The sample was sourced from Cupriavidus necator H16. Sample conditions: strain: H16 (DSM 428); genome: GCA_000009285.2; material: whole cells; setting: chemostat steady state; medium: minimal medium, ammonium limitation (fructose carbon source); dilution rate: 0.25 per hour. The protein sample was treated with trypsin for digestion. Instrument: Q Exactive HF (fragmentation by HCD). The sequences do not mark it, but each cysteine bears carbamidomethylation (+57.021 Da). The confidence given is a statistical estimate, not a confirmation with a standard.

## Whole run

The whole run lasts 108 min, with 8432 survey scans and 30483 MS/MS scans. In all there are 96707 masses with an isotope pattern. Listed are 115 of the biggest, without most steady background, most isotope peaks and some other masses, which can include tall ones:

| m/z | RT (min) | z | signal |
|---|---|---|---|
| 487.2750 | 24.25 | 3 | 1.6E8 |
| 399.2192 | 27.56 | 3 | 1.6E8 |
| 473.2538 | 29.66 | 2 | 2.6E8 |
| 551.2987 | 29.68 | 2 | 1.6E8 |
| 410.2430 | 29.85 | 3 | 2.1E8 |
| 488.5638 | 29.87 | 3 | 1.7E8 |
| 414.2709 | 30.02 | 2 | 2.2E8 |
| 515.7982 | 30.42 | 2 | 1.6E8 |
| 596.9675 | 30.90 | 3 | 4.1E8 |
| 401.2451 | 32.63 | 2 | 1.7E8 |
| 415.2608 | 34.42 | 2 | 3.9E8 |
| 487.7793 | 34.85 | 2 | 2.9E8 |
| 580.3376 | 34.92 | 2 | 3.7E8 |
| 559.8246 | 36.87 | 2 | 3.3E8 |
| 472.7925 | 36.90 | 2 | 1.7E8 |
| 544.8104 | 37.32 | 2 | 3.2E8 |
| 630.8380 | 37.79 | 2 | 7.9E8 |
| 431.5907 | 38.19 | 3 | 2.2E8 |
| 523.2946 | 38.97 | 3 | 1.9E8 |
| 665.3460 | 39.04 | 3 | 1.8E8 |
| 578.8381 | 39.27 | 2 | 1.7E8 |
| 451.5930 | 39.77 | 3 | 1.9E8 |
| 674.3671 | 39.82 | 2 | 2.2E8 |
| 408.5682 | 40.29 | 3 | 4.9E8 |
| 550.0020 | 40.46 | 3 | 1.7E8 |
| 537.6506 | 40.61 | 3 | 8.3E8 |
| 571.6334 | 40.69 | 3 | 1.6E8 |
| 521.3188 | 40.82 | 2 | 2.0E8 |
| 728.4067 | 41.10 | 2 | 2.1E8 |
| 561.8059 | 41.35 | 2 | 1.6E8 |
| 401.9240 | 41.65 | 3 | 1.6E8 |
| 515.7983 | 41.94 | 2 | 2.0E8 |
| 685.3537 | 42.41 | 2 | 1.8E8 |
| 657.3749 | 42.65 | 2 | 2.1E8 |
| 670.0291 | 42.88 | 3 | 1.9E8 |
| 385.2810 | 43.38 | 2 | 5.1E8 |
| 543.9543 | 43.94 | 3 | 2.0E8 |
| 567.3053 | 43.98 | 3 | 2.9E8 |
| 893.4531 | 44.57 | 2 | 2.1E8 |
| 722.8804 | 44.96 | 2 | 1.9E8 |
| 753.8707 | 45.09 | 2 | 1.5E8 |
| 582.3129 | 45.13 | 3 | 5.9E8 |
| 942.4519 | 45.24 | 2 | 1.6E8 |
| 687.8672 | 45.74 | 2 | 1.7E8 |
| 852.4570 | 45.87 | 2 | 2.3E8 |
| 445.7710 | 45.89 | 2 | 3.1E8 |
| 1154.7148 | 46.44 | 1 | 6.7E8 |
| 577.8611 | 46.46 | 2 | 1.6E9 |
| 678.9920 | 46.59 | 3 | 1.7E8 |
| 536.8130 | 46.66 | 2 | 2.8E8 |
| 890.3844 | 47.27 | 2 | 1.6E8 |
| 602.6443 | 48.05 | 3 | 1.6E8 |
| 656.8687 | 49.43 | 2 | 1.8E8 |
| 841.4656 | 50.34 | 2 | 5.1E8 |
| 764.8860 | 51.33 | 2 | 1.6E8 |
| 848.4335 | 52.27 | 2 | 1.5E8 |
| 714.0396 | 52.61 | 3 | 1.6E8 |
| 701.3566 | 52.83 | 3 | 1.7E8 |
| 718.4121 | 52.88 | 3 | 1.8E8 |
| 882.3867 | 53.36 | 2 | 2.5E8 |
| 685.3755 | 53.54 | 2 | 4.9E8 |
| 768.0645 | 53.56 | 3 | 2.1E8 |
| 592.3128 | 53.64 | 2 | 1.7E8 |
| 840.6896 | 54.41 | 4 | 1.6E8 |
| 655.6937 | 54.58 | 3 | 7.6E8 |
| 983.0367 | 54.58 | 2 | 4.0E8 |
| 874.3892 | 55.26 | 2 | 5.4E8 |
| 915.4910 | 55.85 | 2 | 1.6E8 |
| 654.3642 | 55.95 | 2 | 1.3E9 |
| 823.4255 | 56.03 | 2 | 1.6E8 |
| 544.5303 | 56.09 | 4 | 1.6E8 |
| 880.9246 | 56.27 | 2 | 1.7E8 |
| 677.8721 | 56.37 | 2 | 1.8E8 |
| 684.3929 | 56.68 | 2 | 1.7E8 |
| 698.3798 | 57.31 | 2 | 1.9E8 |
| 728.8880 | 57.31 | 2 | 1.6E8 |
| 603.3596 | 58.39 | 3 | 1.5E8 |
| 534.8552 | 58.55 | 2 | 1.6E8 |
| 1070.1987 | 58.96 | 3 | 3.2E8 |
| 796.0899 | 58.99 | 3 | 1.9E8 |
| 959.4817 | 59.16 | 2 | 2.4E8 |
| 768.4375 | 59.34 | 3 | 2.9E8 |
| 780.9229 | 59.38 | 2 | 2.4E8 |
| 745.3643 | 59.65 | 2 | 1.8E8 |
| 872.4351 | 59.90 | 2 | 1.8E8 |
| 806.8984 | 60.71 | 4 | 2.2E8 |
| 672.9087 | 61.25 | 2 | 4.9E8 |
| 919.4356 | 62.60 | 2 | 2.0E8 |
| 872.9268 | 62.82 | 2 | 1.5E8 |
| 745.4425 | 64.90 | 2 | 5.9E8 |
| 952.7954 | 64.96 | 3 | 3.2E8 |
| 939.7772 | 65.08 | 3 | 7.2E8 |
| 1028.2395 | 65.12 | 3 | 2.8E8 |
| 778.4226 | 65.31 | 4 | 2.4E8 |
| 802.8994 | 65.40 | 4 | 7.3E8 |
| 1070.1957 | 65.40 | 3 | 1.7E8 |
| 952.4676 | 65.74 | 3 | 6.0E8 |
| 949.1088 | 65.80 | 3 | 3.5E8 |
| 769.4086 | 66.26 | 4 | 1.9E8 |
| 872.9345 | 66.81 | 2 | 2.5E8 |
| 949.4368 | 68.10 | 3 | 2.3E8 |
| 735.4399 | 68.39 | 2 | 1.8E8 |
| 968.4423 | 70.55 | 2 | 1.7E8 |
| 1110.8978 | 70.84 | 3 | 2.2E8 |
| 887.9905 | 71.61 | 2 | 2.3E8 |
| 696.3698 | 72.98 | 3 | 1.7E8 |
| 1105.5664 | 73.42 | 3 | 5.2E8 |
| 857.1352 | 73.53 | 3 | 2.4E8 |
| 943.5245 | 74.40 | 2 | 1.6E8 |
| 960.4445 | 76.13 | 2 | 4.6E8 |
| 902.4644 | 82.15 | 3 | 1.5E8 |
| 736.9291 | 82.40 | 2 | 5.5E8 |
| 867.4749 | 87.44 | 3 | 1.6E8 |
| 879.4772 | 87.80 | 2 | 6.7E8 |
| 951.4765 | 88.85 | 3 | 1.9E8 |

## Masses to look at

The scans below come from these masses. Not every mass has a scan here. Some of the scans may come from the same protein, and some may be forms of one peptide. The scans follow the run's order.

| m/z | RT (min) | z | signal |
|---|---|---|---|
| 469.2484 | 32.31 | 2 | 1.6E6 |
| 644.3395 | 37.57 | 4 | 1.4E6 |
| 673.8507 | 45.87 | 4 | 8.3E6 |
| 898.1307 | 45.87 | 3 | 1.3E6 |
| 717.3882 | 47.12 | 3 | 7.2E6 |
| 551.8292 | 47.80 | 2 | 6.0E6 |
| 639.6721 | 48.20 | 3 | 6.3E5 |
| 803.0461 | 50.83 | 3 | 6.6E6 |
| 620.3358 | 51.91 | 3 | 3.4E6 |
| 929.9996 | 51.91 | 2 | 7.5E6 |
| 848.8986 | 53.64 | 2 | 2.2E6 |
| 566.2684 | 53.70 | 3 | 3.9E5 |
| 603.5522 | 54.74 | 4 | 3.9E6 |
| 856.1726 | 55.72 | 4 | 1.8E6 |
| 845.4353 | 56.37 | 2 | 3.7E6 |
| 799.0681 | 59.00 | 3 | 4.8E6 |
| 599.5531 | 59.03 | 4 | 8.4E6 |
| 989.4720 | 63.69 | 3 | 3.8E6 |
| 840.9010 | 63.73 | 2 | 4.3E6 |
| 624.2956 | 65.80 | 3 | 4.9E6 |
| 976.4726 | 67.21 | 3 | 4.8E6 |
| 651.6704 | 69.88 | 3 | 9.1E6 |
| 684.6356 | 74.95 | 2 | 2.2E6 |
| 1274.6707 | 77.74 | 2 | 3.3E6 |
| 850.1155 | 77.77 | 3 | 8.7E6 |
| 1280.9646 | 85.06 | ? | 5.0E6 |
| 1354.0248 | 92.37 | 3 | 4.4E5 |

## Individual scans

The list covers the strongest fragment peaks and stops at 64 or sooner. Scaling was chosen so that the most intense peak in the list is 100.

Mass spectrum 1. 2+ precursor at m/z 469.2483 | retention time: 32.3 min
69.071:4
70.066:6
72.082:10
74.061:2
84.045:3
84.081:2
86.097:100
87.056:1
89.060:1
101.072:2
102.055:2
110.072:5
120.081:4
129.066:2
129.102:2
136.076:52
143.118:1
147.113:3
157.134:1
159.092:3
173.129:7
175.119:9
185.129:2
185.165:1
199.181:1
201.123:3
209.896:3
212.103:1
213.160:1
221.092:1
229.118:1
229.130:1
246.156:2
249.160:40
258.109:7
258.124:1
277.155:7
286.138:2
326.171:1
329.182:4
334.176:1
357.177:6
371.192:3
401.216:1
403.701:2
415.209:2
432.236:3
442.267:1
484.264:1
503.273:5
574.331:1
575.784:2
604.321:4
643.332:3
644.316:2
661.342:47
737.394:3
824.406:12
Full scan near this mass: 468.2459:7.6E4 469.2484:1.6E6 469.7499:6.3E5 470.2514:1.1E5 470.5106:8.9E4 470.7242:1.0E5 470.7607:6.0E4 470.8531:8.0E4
Possible peptides:
1) IYGTAWAR [very strong, 99%]
From: Threonine--tRNA ligase (thrS, Q0KBZ3)
Assignments:
175.119 → y1
246.156 → y2
432.236 → y3
503.273 → y4
604.321 → y5
661.342 → y6
824.406 → y7
277.155 → b2
334.176 → b3
229.130 → y2-NH3
415.209 → y3-NH3
643.332 → y6-H2O
644.316 → y6-NH3
403.701 → y7-H2O++
249.160 → a2
221.092 → int. YG
258.124 → int. AW
74.061 → Imm-T
86.097 → Imm-L/I
136.076 → Imm-Y
159.092 → Imm-W

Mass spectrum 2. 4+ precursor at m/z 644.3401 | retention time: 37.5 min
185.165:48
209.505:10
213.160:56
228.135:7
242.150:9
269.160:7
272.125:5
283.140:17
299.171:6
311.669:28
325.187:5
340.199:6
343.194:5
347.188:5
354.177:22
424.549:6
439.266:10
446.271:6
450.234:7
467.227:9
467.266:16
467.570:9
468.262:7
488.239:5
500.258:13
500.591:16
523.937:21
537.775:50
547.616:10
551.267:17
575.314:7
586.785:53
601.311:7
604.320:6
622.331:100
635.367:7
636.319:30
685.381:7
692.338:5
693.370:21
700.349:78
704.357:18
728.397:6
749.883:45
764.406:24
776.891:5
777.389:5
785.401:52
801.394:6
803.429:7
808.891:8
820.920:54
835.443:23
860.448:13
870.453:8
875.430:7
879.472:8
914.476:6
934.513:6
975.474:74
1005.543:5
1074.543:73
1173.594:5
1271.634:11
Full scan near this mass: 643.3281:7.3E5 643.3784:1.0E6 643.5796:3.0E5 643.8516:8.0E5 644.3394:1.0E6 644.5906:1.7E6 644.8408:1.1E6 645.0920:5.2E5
Possible peptides:
1) LAHIHCSPANAVQVAAVAAAPGQALH [very strong, 99%]
From: SnoaL-like domain-containing protein (H16_A0558, Q0KE64)
Assignments:
269.160 → y2
340.199 → y3
468.262 → y4
622.331 → y6
311.669 → y6++
693.370 → y7
347.188 → y7++
764.406 → y8
835.443 → y9
934.513 → y10
1005.543 → y11
551.267 → b10++
586.785 → b11++
1271.634 → b12
636.319 → b12++
424.549 → b12+++
700.349 → b13++
749.883 → b14++
500.258 → b14+++
785.401 → b15++
523.937 → b15+++
820.920 → b16++
547.616 → b16+++
870.453 → b17++
604.320 → b18+++
776.891 → b15-NH3++
228.135 → int. VQ
242.150 → int. VAA
283.140 → int. PAN
299.171 → int. AVQ
354.177 → int. PANA
500.591 → b14+++ iso1
777.389 → b15-NH3++ iso1

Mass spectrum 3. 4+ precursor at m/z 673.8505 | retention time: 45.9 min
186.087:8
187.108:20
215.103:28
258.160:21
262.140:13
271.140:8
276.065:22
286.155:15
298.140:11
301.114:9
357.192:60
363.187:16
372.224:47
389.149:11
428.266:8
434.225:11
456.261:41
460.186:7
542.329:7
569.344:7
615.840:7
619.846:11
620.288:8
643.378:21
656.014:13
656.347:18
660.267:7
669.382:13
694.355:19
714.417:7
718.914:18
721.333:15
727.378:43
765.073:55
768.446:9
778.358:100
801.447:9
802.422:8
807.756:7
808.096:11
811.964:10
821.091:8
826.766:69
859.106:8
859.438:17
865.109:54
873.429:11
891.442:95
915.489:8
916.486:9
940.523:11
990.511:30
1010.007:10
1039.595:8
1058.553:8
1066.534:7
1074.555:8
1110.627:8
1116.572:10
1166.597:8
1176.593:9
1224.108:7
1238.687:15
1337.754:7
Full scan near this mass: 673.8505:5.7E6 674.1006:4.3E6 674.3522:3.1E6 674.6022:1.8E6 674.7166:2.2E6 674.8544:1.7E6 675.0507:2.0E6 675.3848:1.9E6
Possible peptides:
1) VDGQLVDTSYRIDRDAELAIVTDK [strong, 90%]
From: Threonine--tRNA ligase (thrS, Q0KBZ3)
Assignments:
262.140 → y2
363.187 → y3
615.840 → y11++
656.014 → y17+++
694.355 → y18+++
727.378 → y19+++
765.073 → y20+++
807.756 → y21+++
826.766 → y22+++
865.109 → y23+++
215.103 → b2
187.108 → a2
301.114 → int. DGQ
656.347 → y17+++ iso1
808.096 → y21+++ iso1
Probable second peptide in the scan: IGGTASVVVGAAVTAHAAASAIK (3+, m/z 674.72): y10 940.523, y11 1039.595, y12 1110.627, y14 1238.687, y15 1337.754

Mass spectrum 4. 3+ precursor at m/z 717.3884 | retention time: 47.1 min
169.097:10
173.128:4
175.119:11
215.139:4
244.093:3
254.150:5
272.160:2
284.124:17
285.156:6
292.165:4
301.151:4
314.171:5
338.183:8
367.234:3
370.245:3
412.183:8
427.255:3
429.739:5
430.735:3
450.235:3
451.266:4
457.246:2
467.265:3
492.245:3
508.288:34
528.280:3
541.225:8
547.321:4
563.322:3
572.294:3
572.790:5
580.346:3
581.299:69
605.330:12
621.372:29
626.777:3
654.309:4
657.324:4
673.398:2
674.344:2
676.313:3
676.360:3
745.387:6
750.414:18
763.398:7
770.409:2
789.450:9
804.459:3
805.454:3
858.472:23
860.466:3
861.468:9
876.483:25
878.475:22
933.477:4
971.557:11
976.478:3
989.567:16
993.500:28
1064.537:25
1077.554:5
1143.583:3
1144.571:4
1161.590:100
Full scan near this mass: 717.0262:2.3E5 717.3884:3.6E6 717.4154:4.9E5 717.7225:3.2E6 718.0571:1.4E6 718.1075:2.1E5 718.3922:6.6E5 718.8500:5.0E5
Possible peptides:
1) YKAEIIASIPADQEIGLYR [very strong, 99%]
From: Threonine--tRNA ligase (thrS, Q0KBZ3)
Assignments:
175.119 → y1
338.183 → y2
451.266 → y3
508.288 → y4
621.372 → y5
750.414 → y6
878.475 → y7
993.500 → y8
1064.537 → y9
1161.590 → y10
581.299 → y10++
292.165 → b2
492.245 → b4
605.330 → b5
789.450 → b7
876.483 → b8
989.567 → b9
860.466 → y7-H2O
430.735 → y7-H2O++
976.478 → y8-NH3
1143.583 → y10-H2O
1144.571 → y10-NH3
572.294 → y10-H2O++
572.790 → y10-NH3++
858.472 → b8-H2O
429.739 → b8-H2O++
971.557 → b9-H2O
169.097 → int. PA
244.093 → int. DQ
254.150 → int. IAS-H2O
272.160 → int. IAS
284.124 → int. PAD
314.171 → int. AEI
412.183 → int. PADQ
427.255 → int. AEII
541.225 → int. PADQE
654.309 → int. PADQEI

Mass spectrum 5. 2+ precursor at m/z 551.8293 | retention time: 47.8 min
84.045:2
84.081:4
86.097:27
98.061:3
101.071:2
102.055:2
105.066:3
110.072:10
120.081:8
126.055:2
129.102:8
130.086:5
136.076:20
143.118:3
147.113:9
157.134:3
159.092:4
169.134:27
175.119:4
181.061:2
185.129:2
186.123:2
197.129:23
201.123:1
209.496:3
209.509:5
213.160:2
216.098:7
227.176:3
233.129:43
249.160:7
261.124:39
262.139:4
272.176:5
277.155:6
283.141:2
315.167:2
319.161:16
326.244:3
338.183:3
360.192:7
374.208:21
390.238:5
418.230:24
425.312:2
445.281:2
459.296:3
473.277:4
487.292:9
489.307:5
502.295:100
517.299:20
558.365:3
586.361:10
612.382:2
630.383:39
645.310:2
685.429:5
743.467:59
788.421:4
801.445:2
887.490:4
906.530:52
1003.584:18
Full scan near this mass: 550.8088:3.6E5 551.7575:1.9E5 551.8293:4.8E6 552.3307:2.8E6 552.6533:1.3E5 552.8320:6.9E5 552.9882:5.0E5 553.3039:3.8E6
Possible peptides:
1) VPYLLVVGDK [very strong, 99%]
From: Threonine--tRNA ligase (thrS, Q0KBZ3)
Assignments:
147.113 → y1
262.139 → y2
319.161 → y3
418.230 → y4
517.299 → y5
630.383 → y6
743.467 → y7
906.530 → y8
1003.584 → y9
502.295 → y9++
197.129 → b2
360.192 → b3
473.277 → b4
586.361 → b5
685.429 → b6
129.102 → y1-H2O
130.086 → y1-NH3
169.134 → a2
445.281 → a4
558.365 → a5
213.160 → int. LV
227.176 → int. LL
233.129 → int. PY-CO
249.160 → int. YL-CO
261.124 → int. PY
277.155 → int. YL
326.244 → int. LLV
374.208 → int. PYL
390.238 → int. YLL
425.312 → int. LLVV
487.292 → int. PYLL
489.307 → int. YLLV
84.081 → Imm-K-NH3
86.097 → Imm-L/I
136.076 → Imm-Y

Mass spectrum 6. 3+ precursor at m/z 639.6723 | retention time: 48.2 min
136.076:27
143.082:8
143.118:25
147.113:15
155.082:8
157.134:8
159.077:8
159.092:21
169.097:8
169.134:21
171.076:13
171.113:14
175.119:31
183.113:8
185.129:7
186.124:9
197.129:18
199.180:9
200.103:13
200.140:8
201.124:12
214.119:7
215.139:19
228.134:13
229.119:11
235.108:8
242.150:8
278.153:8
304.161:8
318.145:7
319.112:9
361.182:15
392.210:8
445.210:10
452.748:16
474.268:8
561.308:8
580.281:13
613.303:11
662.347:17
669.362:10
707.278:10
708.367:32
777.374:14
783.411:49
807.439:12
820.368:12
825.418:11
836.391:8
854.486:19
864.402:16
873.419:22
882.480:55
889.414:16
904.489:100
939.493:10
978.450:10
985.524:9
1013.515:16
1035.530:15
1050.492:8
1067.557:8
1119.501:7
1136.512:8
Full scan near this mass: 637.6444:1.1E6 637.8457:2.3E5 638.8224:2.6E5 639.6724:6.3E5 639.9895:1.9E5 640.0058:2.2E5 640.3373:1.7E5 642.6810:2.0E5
Possible peptides:
1) ARGNVDLGVMPVSAFVER [strong, 90%]
From: Threonine--tRNA ligase (thrS, Q0KBZ3)
Assignments:
175.119 → y1
304.161 → y2
708.367 → y6
807.439 → y7
904.489 → y8
452.748 → y8++
1035.530 → y9
613.303 → b6
783.411 → b8
392.210 → b8++
882.480 → b9
1013.515 → b10
854.486 → a9
985.524 → a10

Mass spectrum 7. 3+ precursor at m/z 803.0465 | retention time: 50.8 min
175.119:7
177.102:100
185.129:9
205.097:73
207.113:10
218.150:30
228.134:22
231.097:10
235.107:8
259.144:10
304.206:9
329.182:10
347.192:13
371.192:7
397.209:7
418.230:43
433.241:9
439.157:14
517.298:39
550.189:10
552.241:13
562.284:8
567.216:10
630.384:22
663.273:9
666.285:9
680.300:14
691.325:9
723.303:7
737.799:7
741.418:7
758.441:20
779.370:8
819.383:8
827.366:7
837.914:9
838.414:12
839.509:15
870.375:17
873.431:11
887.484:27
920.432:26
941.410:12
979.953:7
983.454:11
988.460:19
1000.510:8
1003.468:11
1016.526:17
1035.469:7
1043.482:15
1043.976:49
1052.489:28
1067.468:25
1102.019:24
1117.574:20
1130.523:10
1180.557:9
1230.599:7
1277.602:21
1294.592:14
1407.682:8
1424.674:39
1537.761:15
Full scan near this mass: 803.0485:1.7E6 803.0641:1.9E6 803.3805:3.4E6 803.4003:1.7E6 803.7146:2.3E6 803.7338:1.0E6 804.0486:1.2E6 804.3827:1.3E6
Possible peptides:
1) GFVQDDAHIFCTEEQIVAEAK [very strong, 99%]
From: Threonine--tRNA ligase (thrS, Q0KBZ3)
Assignments:
218.150 → y2
347.192 → y3
418.230 → y4
517.298 → y5
630.384 → y6
758.441 → y7
887.484 → y8
1016.526 → y9
1117.574 → y10
1277.602 → y11
1424.674 → y12
1537.761 → y13
837.914 → y14++
873.431 → y15++
988.460 → y17++
1052.489 → y18++
1102.019 → y19++
205.097 → b2
870.375 → b8
983.454 → b9
1130.523 → b10
329.182 → y3-H2O
741.418 → y7-NH3
979.953 → y17-NH3++
1043.482 → y18-H2O++
1043.976 → y18-NH3++
177.102 → a2
228.134 → int. VQ
231.097 → int. TE
371.192 → int. EQI
439.157 → int. DDAH
838.414 → y14++ iso1
Probable second peptide in the scan: LATELTGWQINIM[+15.9949]TQEESAQK (3+, m/z 803.07): b2 185.129, y4 433.241, y5 562.284, y6 691.325, y7 819.383, y8 920.432, b9 1000.510, y9 1067.468, y10 1180.557, y11 1294.592, y12 1407.682

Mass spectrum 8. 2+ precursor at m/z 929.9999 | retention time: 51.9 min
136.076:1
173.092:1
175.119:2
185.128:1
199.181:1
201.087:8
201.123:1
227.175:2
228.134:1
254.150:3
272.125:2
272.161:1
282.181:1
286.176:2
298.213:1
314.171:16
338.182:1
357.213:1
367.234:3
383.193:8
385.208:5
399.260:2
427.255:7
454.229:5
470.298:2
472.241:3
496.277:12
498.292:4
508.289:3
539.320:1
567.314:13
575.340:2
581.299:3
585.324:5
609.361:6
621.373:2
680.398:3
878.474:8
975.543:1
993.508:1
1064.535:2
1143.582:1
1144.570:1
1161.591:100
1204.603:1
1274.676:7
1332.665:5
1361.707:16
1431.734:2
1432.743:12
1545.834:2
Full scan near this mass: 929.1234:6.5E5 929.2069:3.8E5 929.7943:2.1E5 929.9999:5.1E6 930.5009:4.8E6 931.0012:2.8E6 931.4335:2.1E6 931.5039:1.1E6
Compared with scan 4, the neutral mass is about 291.16 Da lighter. Shared peaks include that scan's y2, y4, y5, y7, y8, y9, y10 and y10++. Shifted by that mass: that scan's b4 to 201.087 (b2 here), b5 to 314.171 (b3 here), b7 to 498.292 (b5 here), b8 to 585.324 (b6 here).
Possible peptides:
1) AEIIASIPADQEIGLYR [very strong, 99%]
From: Threonine--tRNA ligase (thrS, Q0KBZ3)
Assignments:
175.119 → y1
338.182 → y2
508.289 → y4
621.373 → y5
878.474 → y7
993.508 → y8
1064.535 → y9
1161.591 → y10
581.299 → y10++
1274.676 → y11
1361.707 → y12
1432.743 → y13
1545.834 → y14
201.087 → b2
314.171 → b3
427.255 → b4
498.292 → b5
585.324 → b6
1143.582 → y10-H2O
1144.570 → y10-NH3
567.314 → b6-H2O
680.398 → b7-H2O
173.092 → a2
286.176 → a3
399.260 → a4
470.298 → a5
185.128 → int. IA
199.181 → int. II-CO
227.175 → int. II
254.150 → int. IAS-H2O
272.161 → int. IAS
282.181 → int. IPA
298.213 → int. IIA
136.076 → Imm-Y
Probable second peptide in the scan: LSVQVGANDGETISIDLK (2+, m/z 929.99): b2 201.123, y5 575.340, y9 975.543, y11 1204.603, y13 1332.665, y14 1431.734

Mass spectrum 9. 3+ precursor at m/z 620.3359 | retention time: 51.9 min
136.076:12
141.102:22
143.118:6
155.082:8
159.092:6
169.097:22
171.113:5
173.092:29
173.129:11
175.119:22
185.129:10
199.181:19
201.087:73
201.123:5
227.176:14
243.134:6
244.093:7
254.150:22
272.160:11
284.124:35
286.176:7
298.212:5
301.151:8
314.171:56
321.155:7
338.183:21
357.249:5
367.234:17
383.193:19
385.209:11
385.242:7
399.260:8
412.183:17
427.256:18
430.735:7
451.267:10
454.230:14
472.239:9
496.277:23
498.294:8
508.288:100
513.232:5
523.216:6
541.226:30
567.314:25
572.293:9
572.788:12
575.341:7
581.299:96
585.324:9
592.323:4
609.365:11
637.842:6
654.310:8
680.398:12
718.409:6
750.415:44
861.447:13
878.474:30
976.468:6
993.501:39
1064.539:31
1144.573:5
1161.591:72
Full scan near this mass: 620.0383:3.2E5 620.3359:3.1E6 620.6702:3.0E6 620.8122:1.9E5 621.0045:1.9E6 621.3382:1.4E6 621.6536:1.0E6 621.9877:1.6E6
Same neutral mass as scan 8, at another charge and at about the same time. Recurring here: that scan's y1, y2, y4, y7, y8, y9, y10 and y10++.
Possible peptides:
1) AEIIASIPADQEIGLYR [very strong, 99%]
From: Threonine--tRNA ligase (thrS, Q0KBZ3)
Assignments:
175.119 → y1
338.183 → y2
451.267 → y3
508.288 → y4
750.415 → y6
878.474 → y7
993.501 → y8
1064.539 → y9
1161.591 → y10
581.299 → y10++
637.842 → y11++
201.087 → b2
314.171 → b3
427.256 → b4
498.294 → b5
585.324 → b6
321.155 → y2-NH3
861.447 → y7-NH3
430.735 → y7-H2O++
976.468 → y8-NH3
1144.573 → y10-NH3
572.293 → y10-H2O++
572.788 → y10-NH3++
567.314 → b6-H2O
680.398 → b7-H2O
173.092 → a2
286.176 → a3
399.260 → a4
141.102 → int. PA-CO
143.118 → int. IG-CO
169.097 → int. PA
171.113 → int. IG
173.129 → int. SI-CO
185.129 → int. IA
199.181 → int. II-CO
201.123 → int. SI
227.176 → int. II
243.134 → int. EI
244.093 → int. DQ
254.150 → int. IAS-H2O
272.160 → int. IAS
284.124 → int. PAD
298.212 → int. IIA
412.183 → int. PADQ
541.226 → int. PADQE
654.310 → int. PADQEI
136.076 → Imm-Y

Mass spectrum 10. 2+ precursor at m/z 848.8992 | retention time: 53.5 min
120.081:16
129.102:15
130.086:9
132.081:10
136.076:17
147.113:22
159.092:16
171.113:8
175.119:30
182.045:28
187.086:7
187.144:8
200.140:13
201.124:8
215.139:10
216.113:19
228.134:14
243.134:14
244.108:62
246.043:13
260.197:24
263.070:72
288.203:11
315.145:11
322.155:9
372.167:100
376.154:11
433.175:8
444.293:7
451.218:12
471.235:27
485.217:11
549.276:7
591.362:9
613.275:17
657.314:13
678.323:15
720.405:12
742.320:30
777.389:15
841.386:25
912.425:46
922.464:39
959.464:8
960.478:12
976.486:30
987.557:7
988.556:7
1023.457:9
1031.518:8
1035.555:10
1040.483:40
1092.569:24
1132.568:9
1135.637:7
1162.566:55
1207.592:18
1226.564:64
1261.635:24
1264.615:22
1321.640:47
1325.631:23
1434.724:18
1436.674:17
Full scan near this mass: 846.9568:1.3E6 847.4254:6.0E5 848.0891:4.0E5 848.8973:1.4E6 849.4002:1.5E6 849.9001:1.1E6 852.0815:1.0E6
Possible peptides:
1) GWQVWQAVEQYM[+15.9949]R [very strong, 99%]
From: Threonine--tRNA ligase (thrS, Q0KBZ3)
Assignments:
175.119 → y1
322.155 → y2
485.217 → y3
613.275 → y4
742.320 → y5
841.386 → y6
912.425 → y7
1040.483 → y8
1226.564 → y9
1325.631 → y10
244.108 → b2
372.167 → b3
471.235 → b4
657.314 → b5
549.276 → y4-CH4SO
678.323 → y5-CH4SO
777.389 → y6-CH4SO
976.486 → y8-CH4SO
1023.457 → y8-NH3
1162.566 → y9-CH4SO
1261.635 → y10-CH4SO
1436.674 → y11-NH3
216.113 → a2
171.113 → int. AV
200.140 → int. QV-CO
228.134 → int. QV
315.145 → int. WQ
136.076 → Imm-Y
159.092 → Imm-W

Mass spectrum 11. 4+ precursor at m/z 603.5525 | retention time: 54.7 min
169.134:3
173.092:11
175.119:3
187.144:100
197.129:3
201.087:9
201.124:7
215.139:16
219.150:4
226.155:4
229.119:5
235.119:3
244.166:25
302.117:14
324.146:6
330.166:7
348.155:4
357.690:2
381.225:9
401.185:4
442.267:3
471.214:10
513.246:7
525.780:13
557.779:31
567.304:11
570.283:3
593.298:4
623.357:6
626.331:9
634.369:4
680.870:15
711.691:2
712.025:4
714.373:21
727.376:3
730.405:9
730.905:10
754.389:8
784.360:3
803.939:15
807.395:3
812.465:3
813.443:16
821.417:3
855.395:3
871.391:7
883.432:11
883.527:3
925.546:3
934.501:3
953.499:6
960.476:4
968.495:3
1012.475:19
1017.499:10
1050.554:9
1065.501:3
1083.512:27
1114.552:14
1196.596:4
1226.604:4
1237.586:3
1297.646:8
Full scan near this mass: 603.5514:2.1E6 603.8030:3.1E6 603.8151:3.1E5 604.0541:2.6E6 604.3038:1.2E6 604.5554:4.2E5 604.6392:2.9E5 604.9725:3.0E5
Possible peptides:
1) TLDLFHLQEEAPGM[+15.9949]VFWHPK [very strong, 99%]
From: Threonine--tRNA ligase (thrS, Q0KBZ3)
Assignments:
244.166 → y2
381.225 → y3
567.304 → y4
714.373 → y5
357.690 → y5++
813.443 → y6
960.476 → y7
1017.499 → y8
1114.552 → y9
557.779 → y9++
593.298 → y10++
215.139 → b2
330.166 → b3
727.376 → b6
1226.604 → b10
1297.646 → b11
226.155 → y2-H2O
953.499 → y8-CH4SO
1050.554 → y9-CH4SO
525.780 → y9-CH4SO++
197.129 → b2-H2O
187.144 → a2
173.092 → int. EA-CO
201.087 → int. EA
201.124 → int. LD-CO
229.119 → int. LD
235.119 → int. HP
302.117 → int. PGM[+15.9949]
324.146 → int. WH
401.185 → int. PGM[+15.9949]V
471.214 → int. FWH
513.246 → int. DLFH
570.283 → int. VFWH

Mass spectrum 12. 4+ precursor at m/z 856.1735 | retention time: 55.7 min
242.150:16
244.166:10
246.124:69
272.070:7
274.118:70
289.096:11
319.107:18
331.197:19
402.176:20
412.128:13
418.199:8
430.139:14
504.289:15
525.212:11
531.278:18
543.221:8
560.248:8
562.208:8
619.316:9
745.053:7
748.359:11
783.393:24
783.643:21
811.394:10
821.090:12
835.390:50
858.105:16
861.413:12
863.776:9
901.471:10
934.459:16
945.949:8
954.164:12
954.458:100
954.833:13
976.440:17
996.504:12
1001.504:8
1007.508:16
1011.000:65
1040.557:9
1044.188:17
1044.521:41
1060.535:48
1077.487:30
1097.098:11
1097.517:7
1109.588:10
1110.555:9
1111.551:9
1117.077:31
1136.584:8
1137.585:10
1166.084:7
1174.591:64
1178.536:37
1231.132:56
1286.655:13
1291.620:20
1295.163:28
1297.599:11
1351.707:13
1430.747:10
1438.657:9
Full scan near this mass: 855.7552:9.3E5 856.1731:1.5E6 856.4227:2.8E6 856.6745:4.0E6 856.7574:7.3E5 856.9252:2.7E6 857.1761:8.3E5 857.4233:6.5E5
Possible peptides:
1) SWQCGTLQLDLVLPERLDAEYVSEDNSRK [very strong, 99%]
From: Threonine--tRNA ligase (thrS, Q0KBZ3)
Assignments:
504.289 → y4
619.316 → y5
748.359 → y6
835.390 → y7
418.199 → y7++
934.459 → y8
1097.517 → y9
1297.599 → y11
954.458 → y16++
1011.000 → y17++
1060.535 → y18++
1117.077 → y19++
745.053 → y19+++
1174.591 → y20++
783.393 → y20+++
1231.132 → y21++
821.090 → y21+++
1295.163 → y22++
863.776 → y22+++
1351.707 → y23++
901.471 → y23+++
1430.747 → y25++
954.164 → y25+++
1007.508 → y26+++
274.118 → b2
402.176 → b3
562.208 → b4
945.949 → y16-NH3++
1166.084 → y20-NH3++
1286.655 → y22-NH3++
246.124 → a2
242.150 → int. LQ
289.096 → int. QC
319.107 → int. CGT

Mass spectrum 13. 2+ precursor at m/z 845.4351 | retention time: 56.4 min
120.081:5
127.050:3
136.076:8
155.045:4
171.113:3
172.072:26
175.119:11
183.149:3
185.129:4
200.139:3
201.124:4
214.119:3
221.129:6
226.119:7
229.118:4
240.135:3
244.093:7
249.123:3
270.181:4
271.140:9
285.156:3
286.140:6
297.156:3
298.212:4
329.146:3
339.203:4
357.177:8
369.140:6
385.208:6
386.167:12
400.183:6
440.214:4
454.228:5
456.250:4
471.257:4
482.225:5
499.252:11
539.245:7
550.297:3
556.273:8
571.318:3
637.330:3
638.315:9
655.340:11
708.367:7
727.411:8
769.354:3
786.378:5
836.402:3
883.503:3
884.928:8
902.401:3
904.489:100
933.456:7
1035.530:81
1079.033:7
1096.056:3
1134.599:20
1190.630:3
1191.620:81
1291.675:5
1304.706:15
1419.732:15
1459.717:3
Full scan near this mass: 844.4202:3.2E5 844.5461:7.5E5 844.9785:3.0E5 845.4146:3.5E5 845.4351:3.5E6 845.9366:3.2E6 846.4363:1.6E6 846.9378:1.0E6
Compared with scan 6, the neutral mass is about 227.14 Da lighter. Shared peaks include scan 6's y1, y6, y8 and y9. Moved by the same mass: that scan's b6 to 386.167 (b4 here), b8 to 556.273 (b6 here), b9 to 655.340 (b7 here), b10 to 786.378 (b8 here).
Possible peptides:
1) GNVDLGVMPVSAFVER [very strong, 98%]
From: Threonine--tRNA ligase (thrS, Q0KBZ3)
Assignments:
175.119 → y1
550.297 → y4
708.367 → y6
904.489 → y8
1035.530 → y9
1134.599 → y10
1191.620 → y11
1304.706 → y12
1419.732 → y13
172.072 → b2
271.140 → b3
386.167 → b4
499.252 → b5
556.273 → b6
655.340 → b7
786.378 → b8
155.045 → b2-NH3
369.140 → b4-NH3
482.225 → b5-NH3
539.245 → b6-NH3
637.330 → b7-H2O
638.315 → b7-NH3
769.354 → b8-NH3
471.257 → a5
171.113 → int. LG
201.124 → int. DL-CO
214.119 → int. NV
229.118 → int. DL
270.181 → int. LGV
286.140 → int. DLG
329.146 → int. NVD
385.208 → int. VDLG
120.081 → Imm-F

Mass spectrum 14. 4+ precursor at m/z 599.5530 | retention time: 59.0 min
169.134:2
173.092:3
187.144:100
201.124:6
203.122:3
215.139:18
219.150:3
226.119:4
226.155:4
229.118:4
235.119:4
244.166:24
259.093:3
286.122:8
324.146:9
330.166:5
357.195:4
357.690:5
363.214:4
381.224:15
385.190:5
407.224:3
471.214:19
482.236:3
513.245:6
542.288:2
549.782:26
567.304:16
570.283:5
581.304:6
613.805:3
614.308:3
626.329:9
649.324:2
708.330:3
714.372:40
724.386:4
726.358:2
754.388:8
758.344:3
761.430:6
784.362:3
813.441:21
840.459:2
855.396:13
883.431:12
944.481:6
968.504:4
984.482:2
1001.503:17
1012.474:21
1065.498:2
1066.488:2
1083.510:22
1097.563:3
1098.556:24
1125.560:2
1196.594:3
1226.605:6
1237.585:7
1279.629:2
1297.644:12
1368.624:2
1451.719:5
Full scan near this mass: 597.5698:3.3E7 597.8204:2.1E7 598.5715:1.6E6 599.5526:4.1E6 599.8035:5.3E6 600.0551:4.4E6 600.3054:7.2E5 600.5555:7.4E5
Compared with scan 11, this peptide measures about 16.00 Da lighter. Recurring here: that scan's b10, b11, y2, y3, y4, y5, y5++ and y6. Moved by the same mass, divided by the ion's charge: that scan's y7 to 944.481, y8 to 1001.503, y9 to 1098.556, y9++ to 549.782.
Possible peptides:
1) TLDLFHLQEEAPGMVFWHPK [very strong, 99%]
From: Threonine--tRNA ligase (thrS, Q0KBZ3)
Assignments:
244.166 → y2
381.224 → y3
567.304 → y4
714.372 → y5
357.690 → y5++
813.441 → y6
407.224 → y6++
944.481 → y7
1001.503 → y8
1098.556 → y9
549.782 → y9++
215.139 → b2
330.166 → b3
840.459 → b7
1097.563 → b9
1226.605 → b10
613.805 → b10++
1297.644 → b11
649.324 → b11++
1451.719 → b13
726.358 → b13++
226.155 → y2-H2O
363.214 → y3-H2O
984.482 → y8-NH3
1279.629 → b11-H2O
187.144 → a2
201.124 → int. LD-CO
226.119 → int. APG
229.118 → int. LD
235.119 → int. HP
259.093 → int. EE
286.122 → int. PGM
324.146 → int. WH
385.190 → int. PGMV
471.214 → int. FWH
513.245 → int. DLFH
570.283 → int. VFWH
614.308 → b10++ iso1

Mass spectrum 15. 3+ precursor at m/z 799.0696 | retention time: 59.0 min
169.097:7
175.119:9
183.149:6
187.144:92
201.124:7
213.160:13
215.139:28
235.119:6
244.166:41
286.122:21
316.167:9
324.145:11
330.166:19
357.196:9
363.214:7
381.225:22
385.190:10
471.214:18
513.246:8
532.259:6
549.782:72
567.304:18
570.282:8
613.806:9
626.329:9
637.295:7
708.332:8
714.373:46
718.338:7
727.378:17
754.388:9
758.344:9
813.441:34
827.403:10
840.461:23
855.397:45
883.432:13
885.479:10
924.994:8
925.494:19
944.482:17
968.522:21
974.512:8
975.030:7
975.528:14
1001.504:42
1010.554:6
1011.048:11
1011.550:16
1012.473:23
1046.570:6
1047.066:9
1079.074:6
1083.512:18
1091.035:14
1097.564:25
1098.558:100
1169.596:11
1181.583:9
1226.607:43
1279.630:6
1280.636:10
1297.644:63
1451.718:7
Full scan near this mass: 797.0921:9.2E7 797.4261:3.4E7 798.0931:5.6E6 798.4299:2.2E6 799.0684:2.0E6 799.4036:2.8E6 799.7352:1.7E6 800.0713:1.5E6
Same neutral mass as scan 14, at another charge and at about the same time. Shared peaks include scan 14's y3, y4, y5, y6, y7, y8, y9 and y9++.
Possible peptides:
1) TLDLFHLQEEAPGMVFWHPK [very strong, 99%]
From: Threonine--tRNA ligase (thrS, Q0KBZ3)
Assignments:
244.166 → y2
381.225 → y3
567.304 → y4
714.373 → y5
813.441 → y6
944.482 → y7
1001.504 → y8
1098.558 → y9
549.782 → y9++
1169.596 → y10
1091.035 → y18++
215.139 → b2
330.166 → b3
727.378 → b6
840.461 → b7
968.522 → b8
1097.564 → b9
1226.607 → b10
613.806 → b10++
1297.644 → b11
1451.718 → b13
363.214 → y3-H2O
1279.630 → b11-H2O
187.144 → a2
169.097 → int. AP
235.119 → int. HP
286.122 → int. PGM
324.145 → int. WH
385.190 → int. PGMV
471.214 → int. FWH
513.246 → int. DLFH
532.259 → int. PGMVF
570.282 → int. VFWH
718.338 → int. PGMVFW

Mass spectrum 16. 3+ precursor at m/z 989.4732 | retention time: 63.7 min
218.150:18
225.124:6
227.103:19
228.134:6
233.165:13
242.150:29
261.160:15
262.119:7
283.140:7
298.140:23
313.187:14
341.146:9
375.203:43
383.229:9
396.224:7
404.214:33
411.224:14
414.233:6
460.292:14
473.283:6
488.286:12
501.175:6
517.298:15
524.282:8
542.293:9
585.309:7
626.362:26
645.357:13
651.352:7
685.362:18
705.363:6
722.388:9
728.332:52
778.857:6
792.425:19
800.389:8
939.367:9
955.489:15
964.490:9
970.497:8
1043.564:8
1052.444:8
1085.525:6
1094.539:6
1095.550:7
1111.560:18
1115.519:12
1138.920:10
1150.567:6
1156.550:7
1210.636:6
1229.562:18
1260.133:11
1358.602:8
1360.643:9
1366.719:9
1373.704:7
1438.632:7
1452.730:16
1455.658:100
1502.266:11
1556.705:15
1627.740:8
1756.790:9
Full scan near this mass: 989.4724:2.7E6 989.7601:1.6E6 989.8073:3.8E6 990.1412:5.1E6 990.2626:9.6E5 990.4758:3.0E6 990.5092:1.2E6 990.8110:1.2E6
Possible peptides:
1) LFNIYAAGNFVEATPENCYFQIGEAK [very strong, 99%]
From: Peptidase (E6A55_05970, A0AAE5ZBL4)
Assignments:
218.150 → y2
404.214 → y4
517.298 → y5
645.357 → y6
792.425 → y7
955.489 → y8
1115.519 → y9
1229.562 → y10
1358.602 → y11
1455.658 → y12
728.332 → y12++
1556.705 → y13
778.857 → y13++
1627.740 → y14
1756.790 → y15
261.160 → b2
375.203 → b3
488.286 → b4
651.352 → b5
722.388 → b6
964.490 → b9
1111.560 → b10
1210.636 → b11
1438.632 → y12-NH3
705.363 → b6-NH3
1094.539 → b10-NH3
233.165 → a2
460.292 → a4
227.103 → int. PE
228.134 → int. NI
242.150 → int. QI
262.119 → int. FN
341.146 → int. PEN
501.175 → int. PENC
1095.550 → b10-NH3 iso1
Probable second peptide in the scan: ERNLIPFLDM[+15.9949]AYQGFADGIDPDGAAVR (3+, m/z 989.82): y5 473.283, b5 626.362, y7 685.362, y8 800.389, y10 970.497, y11 1085.525, y14 1360.643

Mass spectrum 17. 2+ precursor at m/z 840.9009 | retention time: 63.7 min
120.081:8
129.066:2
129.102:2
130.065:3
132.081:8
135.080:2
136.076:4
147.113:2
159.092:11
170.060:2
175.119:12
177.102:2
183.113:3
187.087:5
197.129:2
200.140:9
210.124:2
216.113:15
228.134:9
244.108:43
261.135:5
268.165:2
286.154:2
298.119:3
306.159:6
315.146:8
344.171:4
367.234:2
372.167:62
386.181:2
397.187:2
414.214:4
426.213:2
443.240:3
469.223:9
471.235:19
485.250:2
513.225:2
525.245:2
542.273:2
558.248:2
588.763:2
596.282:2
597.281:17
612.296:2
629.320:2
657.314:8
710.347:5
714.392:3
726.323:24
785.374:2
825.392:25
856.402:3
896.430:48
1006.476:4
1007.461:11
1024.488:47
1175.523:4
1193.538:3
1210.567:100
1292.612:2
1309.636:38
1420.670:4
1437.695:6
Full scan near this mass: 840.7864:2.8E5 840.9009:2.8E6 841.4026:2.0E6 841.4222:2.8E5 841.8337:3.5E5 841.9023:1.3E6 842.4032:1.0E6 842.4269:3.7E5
Against scan 10, the neutral mass is about 16.00 Da lighter. The peaks in common include scan 10's b2, b3, b4, b5 and y1. Shifted by that mass: scan 10's y2 to 306.159, y3 to 469.223, y4 to 597.281, y5 to 726.323, y6 to 825.392.
Possible peptides:
1) GWQVWQAVEQYMR [very strong, 99%]
From: Threonine--tRNA ligase (thrS, Q0KBZ3)
Assignments:
175.119 → y1
306.159 → y2
469.223 → y3
597.281 → y4
726.323 → y5
825.392 → y6
896.430 → y7
1024.488 → y8
1210.567 → y9
1309.636 → y10
1437.695 → y11
244.108 → b2
372.167 → b3
471.235 → b4
657.314 → b5
785.374 → b6
856.402 → b7
1006.476 → y8-H2O
1007.461 → y8-NH3
1193.538 → y9-NH3
1292.612 → y10-NH3
1420.670 → y11-NH3
710.347 → y11-H2O++
216.113 → a2
344.171 → a3
443.240 → a4
629.320 → a5
200.140 → int. QV-CO
228.134 → int. QV
286.154 → int. VW
315.146 → int. WQ
386.181 → int. WQA
414.214 → int. WQV
485.250 → int. VWQA
542.273 → int. QVWQ
136.076 → Imm-Y
159.092 → Imm-W

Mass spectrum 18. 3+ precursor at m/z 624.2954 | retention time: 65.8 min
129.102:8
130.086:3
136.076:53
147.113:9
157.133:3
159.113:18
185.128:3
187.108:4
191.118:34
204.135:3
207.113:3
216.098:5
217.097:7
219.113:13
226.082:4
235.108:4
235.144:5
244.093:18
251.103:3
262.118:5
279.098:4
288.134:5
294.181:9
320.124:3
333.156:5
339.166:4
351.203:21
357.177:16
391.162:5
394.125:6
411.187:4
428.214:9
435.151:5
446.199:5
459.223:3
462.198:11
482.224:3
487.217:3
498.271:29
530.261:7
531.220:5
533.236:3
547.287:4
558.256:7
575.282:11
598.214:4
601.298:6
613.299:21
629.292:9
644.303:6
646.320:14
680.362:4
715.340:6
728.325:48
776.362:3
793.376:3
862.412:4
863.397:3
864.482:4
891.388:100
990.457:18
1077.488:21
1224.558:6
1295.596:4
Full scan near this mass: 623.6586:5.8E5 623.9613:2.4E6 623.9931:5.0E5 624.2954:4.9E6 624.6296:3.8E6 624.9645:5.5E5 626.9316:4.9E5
Possible peptides:
1) AFNELAFSVYDDFGFK at M+1 [very strong, 99%]
From: Threonine--tRNA ligase (thrS, Q0KBZ3)
Assignments:
147.113 → y1
294.181 → y2
351.203 → y3
498.271 → y4
613.299 → y5
728.325 → y6
891.388 → y7
446.199 → y7++
990.457 → y8
1077.488 → y9
1224.558 → y10
1295.596 → y11
219.113 → b2
333.156 → b3
462.198 → b4
575.282 → b5
646.320 → b6
129.102 → y1-H2O
130.086 → y1-NH3
487.217 → y8-NH3++
558.256 → b5-NH3
629.292 → b6-NH3
776.362 → b7-NH3
862.412 → b8-H2O
863.397 → b8-NH3
191.118 → a2
547.287 → a5
157.133 → int. LA-CO
159.113 → int. SV-CO
185.128 → int. LA
187.108 → int. SV
207.113 → int. FS-CO
216.098 → int. NE-CO
217.097 → int. FS-H2O
226.082 → int. NE-H2O
235.108 → int. FS
244.093 → int. NE
251.103 → int. YD-CO
262.118 → int. FN
279.098 → int. YD
320.124 → int. DFG
339.166 → int. NEL-H2O
357.177 → int. NEL
391.162 → int. FNE
394.125 → int. YDD
428.214 → int. NELA
435.151 → int. DDFG
136.076 → Imm-Y

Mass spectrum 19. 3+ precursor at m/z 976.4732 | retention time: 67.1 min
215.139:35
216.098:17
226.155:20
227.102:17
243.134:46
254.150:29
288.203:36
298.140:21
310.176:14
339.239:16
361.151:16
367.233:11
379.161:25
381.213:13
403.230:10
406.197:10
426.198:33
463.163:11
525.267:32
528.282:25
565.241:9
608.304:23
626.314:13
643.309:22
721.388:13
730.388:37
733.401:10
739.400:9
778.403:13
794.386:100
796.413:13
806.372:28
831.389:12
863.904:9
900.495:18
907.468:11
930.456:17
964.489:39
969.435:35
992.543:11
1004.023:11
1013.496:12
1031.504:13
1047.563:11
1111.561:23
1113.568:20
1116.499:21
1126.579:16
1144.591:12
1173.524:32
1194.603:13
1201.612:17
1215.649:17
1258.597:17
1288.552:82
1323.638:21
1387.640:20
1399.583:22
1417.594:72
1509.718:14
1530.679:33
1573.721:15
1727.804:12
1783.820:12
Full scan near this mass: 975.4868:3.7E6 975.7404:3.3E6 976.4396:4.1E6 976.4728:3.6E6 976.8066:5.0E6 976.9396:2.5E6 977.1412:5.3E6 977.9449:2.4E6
Possible peptides:
1) ELYPEAQVTIGPVIEN[+0.9840]GFYYDFAYK [very strong, 98%]
From: Threonine--tRNA ligase (thrS, Q0KBZ3)
Assignments:
310.176 → y2
381.213 → y3
528.282 → y4
643.309 → y5
806.372 → y6
969.435 → y7
1116.499 → y8
1173.524 → y9
1288.552 → y10
1417.594 → y11
1530.679 → y12
863.904 → y14++
1783.820 → y15
243.134 → b2
406.197 → b3
831.389 → b7
930.456 → b8
1031.504 → b9
1144.591 → b10
1201.612 → b11
1399.583 → y11-H2O
1013.496 → b9-H2O
1126.579 → b10-H2O
215.139 → a2
227.102 → int. PE
254.150 → int. GPV
298.140 → int. PEA
367.233 → int. IGPV
426.198 → int. PEAQ
525.267 → int. PEAQV
626.314 → int. PEAQVT

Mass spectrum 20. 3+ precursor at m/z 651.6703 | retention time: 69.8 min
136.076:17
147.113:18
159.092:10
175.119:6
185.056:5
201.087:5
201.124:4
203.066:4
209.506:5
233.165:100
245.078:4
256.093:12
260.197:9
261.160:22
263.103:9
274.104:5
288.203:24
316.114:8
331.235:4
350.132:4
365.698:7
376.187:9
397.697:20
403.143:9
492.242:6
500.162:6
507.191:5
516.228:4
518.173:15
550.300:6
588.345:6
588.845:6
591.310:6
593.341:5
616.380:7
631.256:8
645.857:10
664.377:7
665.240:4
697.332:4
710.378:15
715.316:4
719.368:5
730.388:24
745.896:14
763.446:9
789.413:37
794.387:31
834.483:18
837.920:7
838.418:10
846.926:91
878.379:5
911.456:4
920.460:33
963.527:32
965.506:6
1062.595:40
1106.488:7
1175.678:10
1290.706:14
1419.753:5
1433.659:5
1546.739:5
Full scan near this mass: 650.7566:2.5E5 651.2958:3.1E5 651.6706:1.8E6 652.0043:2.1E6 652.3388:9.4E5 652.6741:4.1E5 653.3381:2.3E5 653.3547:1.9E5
Possible peptides:
1) LFDSAEDIVEAFREALK [very strong, 99%]
From: SnoaL-like domain-containing protein (H16_A0558, Q0KE64)
Assignments:
147.113 → y1
260.197 → y2
331.235 → y3
616.380 → y5
763.446 → y6
834.483 → y7
963.527 → y8
1062.595 → y9
1175.678 → y10
588.345 → y10++
1290.706 → y11
645.857 → y11++
1419.753 → y12
710.378 → y12++
745.896 → y13++
789.413 → y14++
846.926 → y15++
920.460 → y16++
261.160 → b2
376.187 → b3
837.920 → y15-H2O++
911.456 → y16-H2O++
233.165 → a2
185.056 → int. DS-H2O
201.087 → int. AE
203.066 → int. DS
245.078 → int. ED
256.093 → int. DSA-H2O
263.103 → int. FD
274.104 → int. DSA
316.114 → int. AED
350.132 → int. FDS
403.143 → int. DSAE
588.845 → y10++ iso1
838.418 → y15-H2O++ iso1

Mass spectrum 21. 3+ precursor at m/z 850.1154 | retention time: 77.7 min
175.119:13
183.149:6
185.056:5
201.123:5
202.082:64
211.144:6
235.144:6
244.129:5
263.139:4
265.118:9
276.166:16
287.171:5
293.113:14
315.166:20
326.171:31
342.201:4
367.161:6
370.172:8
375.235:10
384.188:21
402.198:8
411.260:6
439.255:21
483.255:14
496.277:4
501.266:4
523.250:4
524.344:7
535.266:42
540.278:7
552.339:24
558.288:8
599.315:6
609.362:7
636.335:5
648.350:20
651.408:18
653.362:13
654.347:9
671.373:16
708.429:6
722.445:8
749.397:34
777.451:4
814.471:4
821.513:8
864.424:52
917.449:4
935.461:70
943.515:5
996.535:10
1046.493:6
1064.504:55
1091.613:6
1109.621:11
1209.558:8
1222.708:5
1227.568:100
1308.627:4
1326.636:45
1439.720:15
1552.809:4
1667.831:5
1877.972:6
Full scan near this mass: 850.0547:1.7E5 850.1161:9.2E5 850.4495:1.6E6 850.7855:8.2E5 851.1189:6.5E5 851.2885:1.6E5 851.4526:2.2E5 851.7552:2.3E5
Possible peptides:
1) SNISVGLPLDLLVYEADTLCVTR [very strong, 99%]
From: Peptidase (E6A55_05970, A0AAE5ZBL4)
Assignments:
175.119 → y1
276.166 → y2
375.235 → y3
535.266 → y4
648.350 → y5
749.397 → y6
864.424 → y7
935.461 → y8
1064.504 → y9
1227.568 → y10
1326.636 → y11
1439.720 → y12
1552.809 → y13
1667.831 → y14
1877.972 → y16
202.082 → b2
315.166 → b3
402.198 → b4
501.266 → b5
558.288 → b6
671.373 → b7
996.535 → b10
1109.621 → b11
1222.708 → b12
917.449 → y8-H2O
1046.493 → y9-H2O
1209.558 → y10-H2O
1308.627 → y11-H2O
185.056 → b2-NH3
384.188 → b4-H2O
483.255 → b5-H2O
540.278 → b6-H2O
653.362 → b7-H2O
654.347 → b7-NH3
1091.613 → b11-H2O
287.171 → a3
183.149 → int. LP-CO
201.123 → int. IS
211.144 → int. LP
235.144 → int. VY-CO
244.129 → int. SVG
263.139 → int. VY
265.118 → int. YE-CO
293.113 → int. YE
326.171 → int. PLD
342.201 → int. LDL
439.255 → int. LPLD
552.339 → int. PLDLL
651.408 → int. PLDLLV

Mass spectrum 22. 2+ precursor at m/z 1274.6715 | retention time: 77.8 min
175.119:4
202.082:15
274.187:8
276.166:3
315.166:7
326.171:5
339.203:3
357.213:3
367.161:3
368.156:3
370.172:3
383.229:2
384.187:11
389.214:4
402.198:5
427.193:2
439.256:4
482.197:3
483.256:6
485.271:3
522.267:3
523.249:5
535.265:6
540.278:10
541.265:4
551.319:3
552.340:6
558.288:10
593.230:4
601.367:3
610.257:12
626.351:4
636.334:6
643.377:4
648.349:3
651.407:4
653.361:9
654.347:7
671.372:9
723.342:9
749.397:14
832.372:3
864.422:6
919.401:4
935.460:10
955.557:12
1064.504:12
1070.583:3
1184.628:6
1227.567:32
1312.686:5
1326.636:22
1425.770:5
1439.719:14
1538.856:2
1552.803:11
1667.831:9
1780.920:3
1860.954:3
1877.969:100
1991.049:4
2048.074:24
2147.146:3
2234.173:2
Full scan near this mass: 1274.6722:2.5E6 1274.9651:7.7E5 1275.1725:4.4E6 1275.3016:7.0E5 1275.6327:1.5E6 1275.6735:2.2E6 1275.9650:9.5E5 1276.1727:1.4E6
Same neutral mass as scan 21, at another charge and at about the same time. Recurring here: scan 21's y8, y9, y10, y11, y12, y13, y14 and y16.
Possible peptides:
1) SNISVGLPLDLLVYEADTLCVTR [very strong, 99%]
From: Peptidase (E6A55_05970, A0AAE5ZBL4)
Assignments:
175.119 → y1
276.166 → y2
535.265 → y4
648.349 → y5
749.397 → y6
864.422 → y7
935.460 → y8
1064.504 → y9
1227.567 → y10
1326.636 → y11
1439.719 → y12
1552.803 → y13
1667.831 → y14
1780.920 → y15
1877.969 → y16
1991.049 → y17
2048.074 → y18
2147.146 → y19
2234.173 → y20
202.082 → b2
315.166 → b3
402.198 → b4
558.288 → b6
671.372 → b7
1860.954 → y16-NH3
384.187 → b4-H2O
483.256 → b5-H2O
540.278 → b6-H2O
541.265 → b6-NH3
653.361 → b7-H2O
654.347 → b7-NH3
643.377 → a7
326.171 → int. PLD
357.213 → int. ISVG
439.256 → int. LPLD
552.340 → int. PLDLL
651.407 → int. PLDLLV

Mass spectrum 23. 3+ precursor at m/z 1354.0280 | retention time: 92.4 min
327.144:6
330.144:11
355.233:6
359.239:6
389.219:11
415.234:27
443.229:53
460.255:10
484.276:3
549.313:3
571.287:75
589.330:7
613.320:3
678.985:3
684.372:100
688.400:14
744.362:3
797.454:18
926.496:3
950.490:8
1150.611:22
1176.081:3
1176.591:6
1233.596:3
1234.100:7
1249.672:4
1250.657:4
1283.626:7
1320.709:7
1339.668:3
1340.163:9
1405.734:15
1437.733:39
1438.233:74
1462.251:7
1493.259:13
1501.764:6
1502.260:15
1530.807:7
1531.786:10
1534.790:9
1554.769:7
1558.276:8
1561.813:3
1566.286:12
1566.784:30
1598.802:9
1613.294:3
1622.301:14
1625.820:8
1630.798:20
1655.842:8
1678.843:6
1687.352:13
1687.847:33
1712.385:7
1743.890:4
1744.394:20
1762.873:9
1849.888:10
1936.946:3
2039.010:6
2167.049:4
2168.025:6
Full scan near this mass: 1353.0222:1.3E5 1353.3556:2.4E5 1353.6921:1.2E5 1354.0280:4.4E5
Possible peptides:
1) QAFLQ[+0.9840]LLEEQPVLVDAIETSSHASMAVSIFDVTEALR at M+1 [weak, 60%]
2) Q[+0.9840]AFLQLLEEQPVLVDAIETSSHASMAVSIFDVTEALR at M+1 [very weak, 25%]
From: SnoaL-like domain-containing protein (H16_A0558, Q0KE64)
Assignments for the leading candidate:
359.239 → y3
589.330 → y5
688.400 → y6
950.490 → y8
1150.611 → y10
1249.672 → y11
1320.709 → y12
1558.276 → y29++
460.255 → b4
330.144 → b3-NH3
443.229 → b4-NH3
571.287 → b5-H2O
684.372 → b6-H2O
797.454 → b7-H2O
926.496 → b8-H2O

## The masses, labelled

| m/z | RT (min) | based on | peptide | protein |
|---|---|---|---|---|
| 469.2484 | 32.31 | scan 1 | IYGTAWAR | thrS |
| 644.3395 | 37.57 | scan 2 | LAHIHCSPANAVQVAAVAAAPGQALH | SnoaL-like domain-containing protein (Q0KE64) |
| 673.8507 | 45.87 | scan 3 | VDGQLVDTSYRIDRDAELAIVTDK | thrS |
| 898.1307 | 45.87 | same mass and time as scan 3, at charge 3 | VDGQLVDTSYRIDRDAELAIVTDK | thrS |
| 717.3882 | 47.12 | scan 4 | YKAEIIASIPADQEIGLYR | thrS |
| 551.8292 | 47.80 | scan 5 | VPYLLVVGDK | thrS |
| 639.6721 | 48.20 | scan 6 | ARGNVDLGVMPVSAFVER | thrS |
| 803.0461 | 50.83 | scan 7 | GFVQDDAHIFCTEEQIVAEAK | thrS |
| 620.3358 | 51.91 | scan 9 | AEIIASIPADQEIGLYR | thrS |
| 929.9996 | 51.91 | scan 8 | AEIIASIPADQEIGLYR | thrS |
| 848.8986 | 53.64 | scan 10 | GWQVWQAVEQYM[+15.9949]R | thrS |
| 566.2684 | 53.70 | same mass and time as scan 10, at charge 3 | GWQVWQAVEQYM[+15.9949]R | thrS |
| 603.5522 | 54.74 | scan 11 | TLDLFHLQEEAPGM[+15.9949]VFWHPK | thrS |
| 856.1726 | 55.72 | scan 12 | SWQCGTLQLDLVLPERLDAEYVSEDNSRK | thrS |
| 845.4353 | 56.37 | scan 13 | GNVDLGVMPVSAFVER | thrS |
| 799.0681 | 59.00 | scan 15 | TLDLFHLQEEAPGMVFWHPK | thrS |
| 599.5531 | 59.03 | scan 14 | TLDLFHLQEEAPGMVFWHPK | thrS |
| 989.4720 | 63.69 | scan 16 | LFNIYAAGNFVEATPENCYFQIGEAK | Peptidase (A0AAE5ZBL4) |
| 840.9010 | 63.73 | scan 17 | GWQVWQAVEQYMR | thrS |
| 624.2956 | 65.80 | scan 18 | AFNELAFSVYDDFGFK at M+1 | thrS |
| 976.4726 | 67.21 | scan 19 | ELYPEAQVTIGPVIEN[+0.9840]GFYYDFAYK | thrS |
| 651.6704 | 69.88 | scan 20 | LFDSAEDIVEAFREALK | SnoaL-like domain-containing protein (Q0KE64) |
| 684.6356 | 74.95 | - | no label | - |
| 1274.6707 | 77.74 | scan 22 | SNISVGLPLDLLVYEADTLCVTR | Peptidase (A0AAE5ZBL4) |
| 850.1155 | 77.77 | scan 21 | SNISVGLPLDLLVYEADTLCVTR | Peptidase (A0AAE5ZBL4) |
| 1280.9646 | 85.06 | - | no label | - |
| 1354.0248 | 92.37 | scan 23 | QAFLQ[+0.9840]LLEEQPVLVDAIETSSHASMAVSIFDVTEALR at M+1 (uncertain) | SnoaL-like domain-containing protein (Q0KE64) |

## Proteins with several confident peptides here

- Scans 1, 3, 4, 5, 6, 7, 8, 9, 10, 11, 12, 13, 14, 15, 17, 18 and 19: 13 peptides of Threonine--tRNA ligase (thrS, Q0KBZ3). These scans cover residues 40-63, 85-109, 155-173, 217-224, 249-281, 377-413, 476-504, 589-598 and 609-626 of its 635 residues.
- Scans 2, 20 and 23: 3 peptides of SnoaL-like domain-containing protein (H16_A0558, Q0KE64). These scans cover residues 7-23, 58-94 and 121-146 of its 146 residues.
- Scans 16, 21 and 22: 2 peptides of Peptidase (E6A55_05970, A0AAE5ZBL4). These scans cover residues 125-150 and 183-205 of its 273 residues.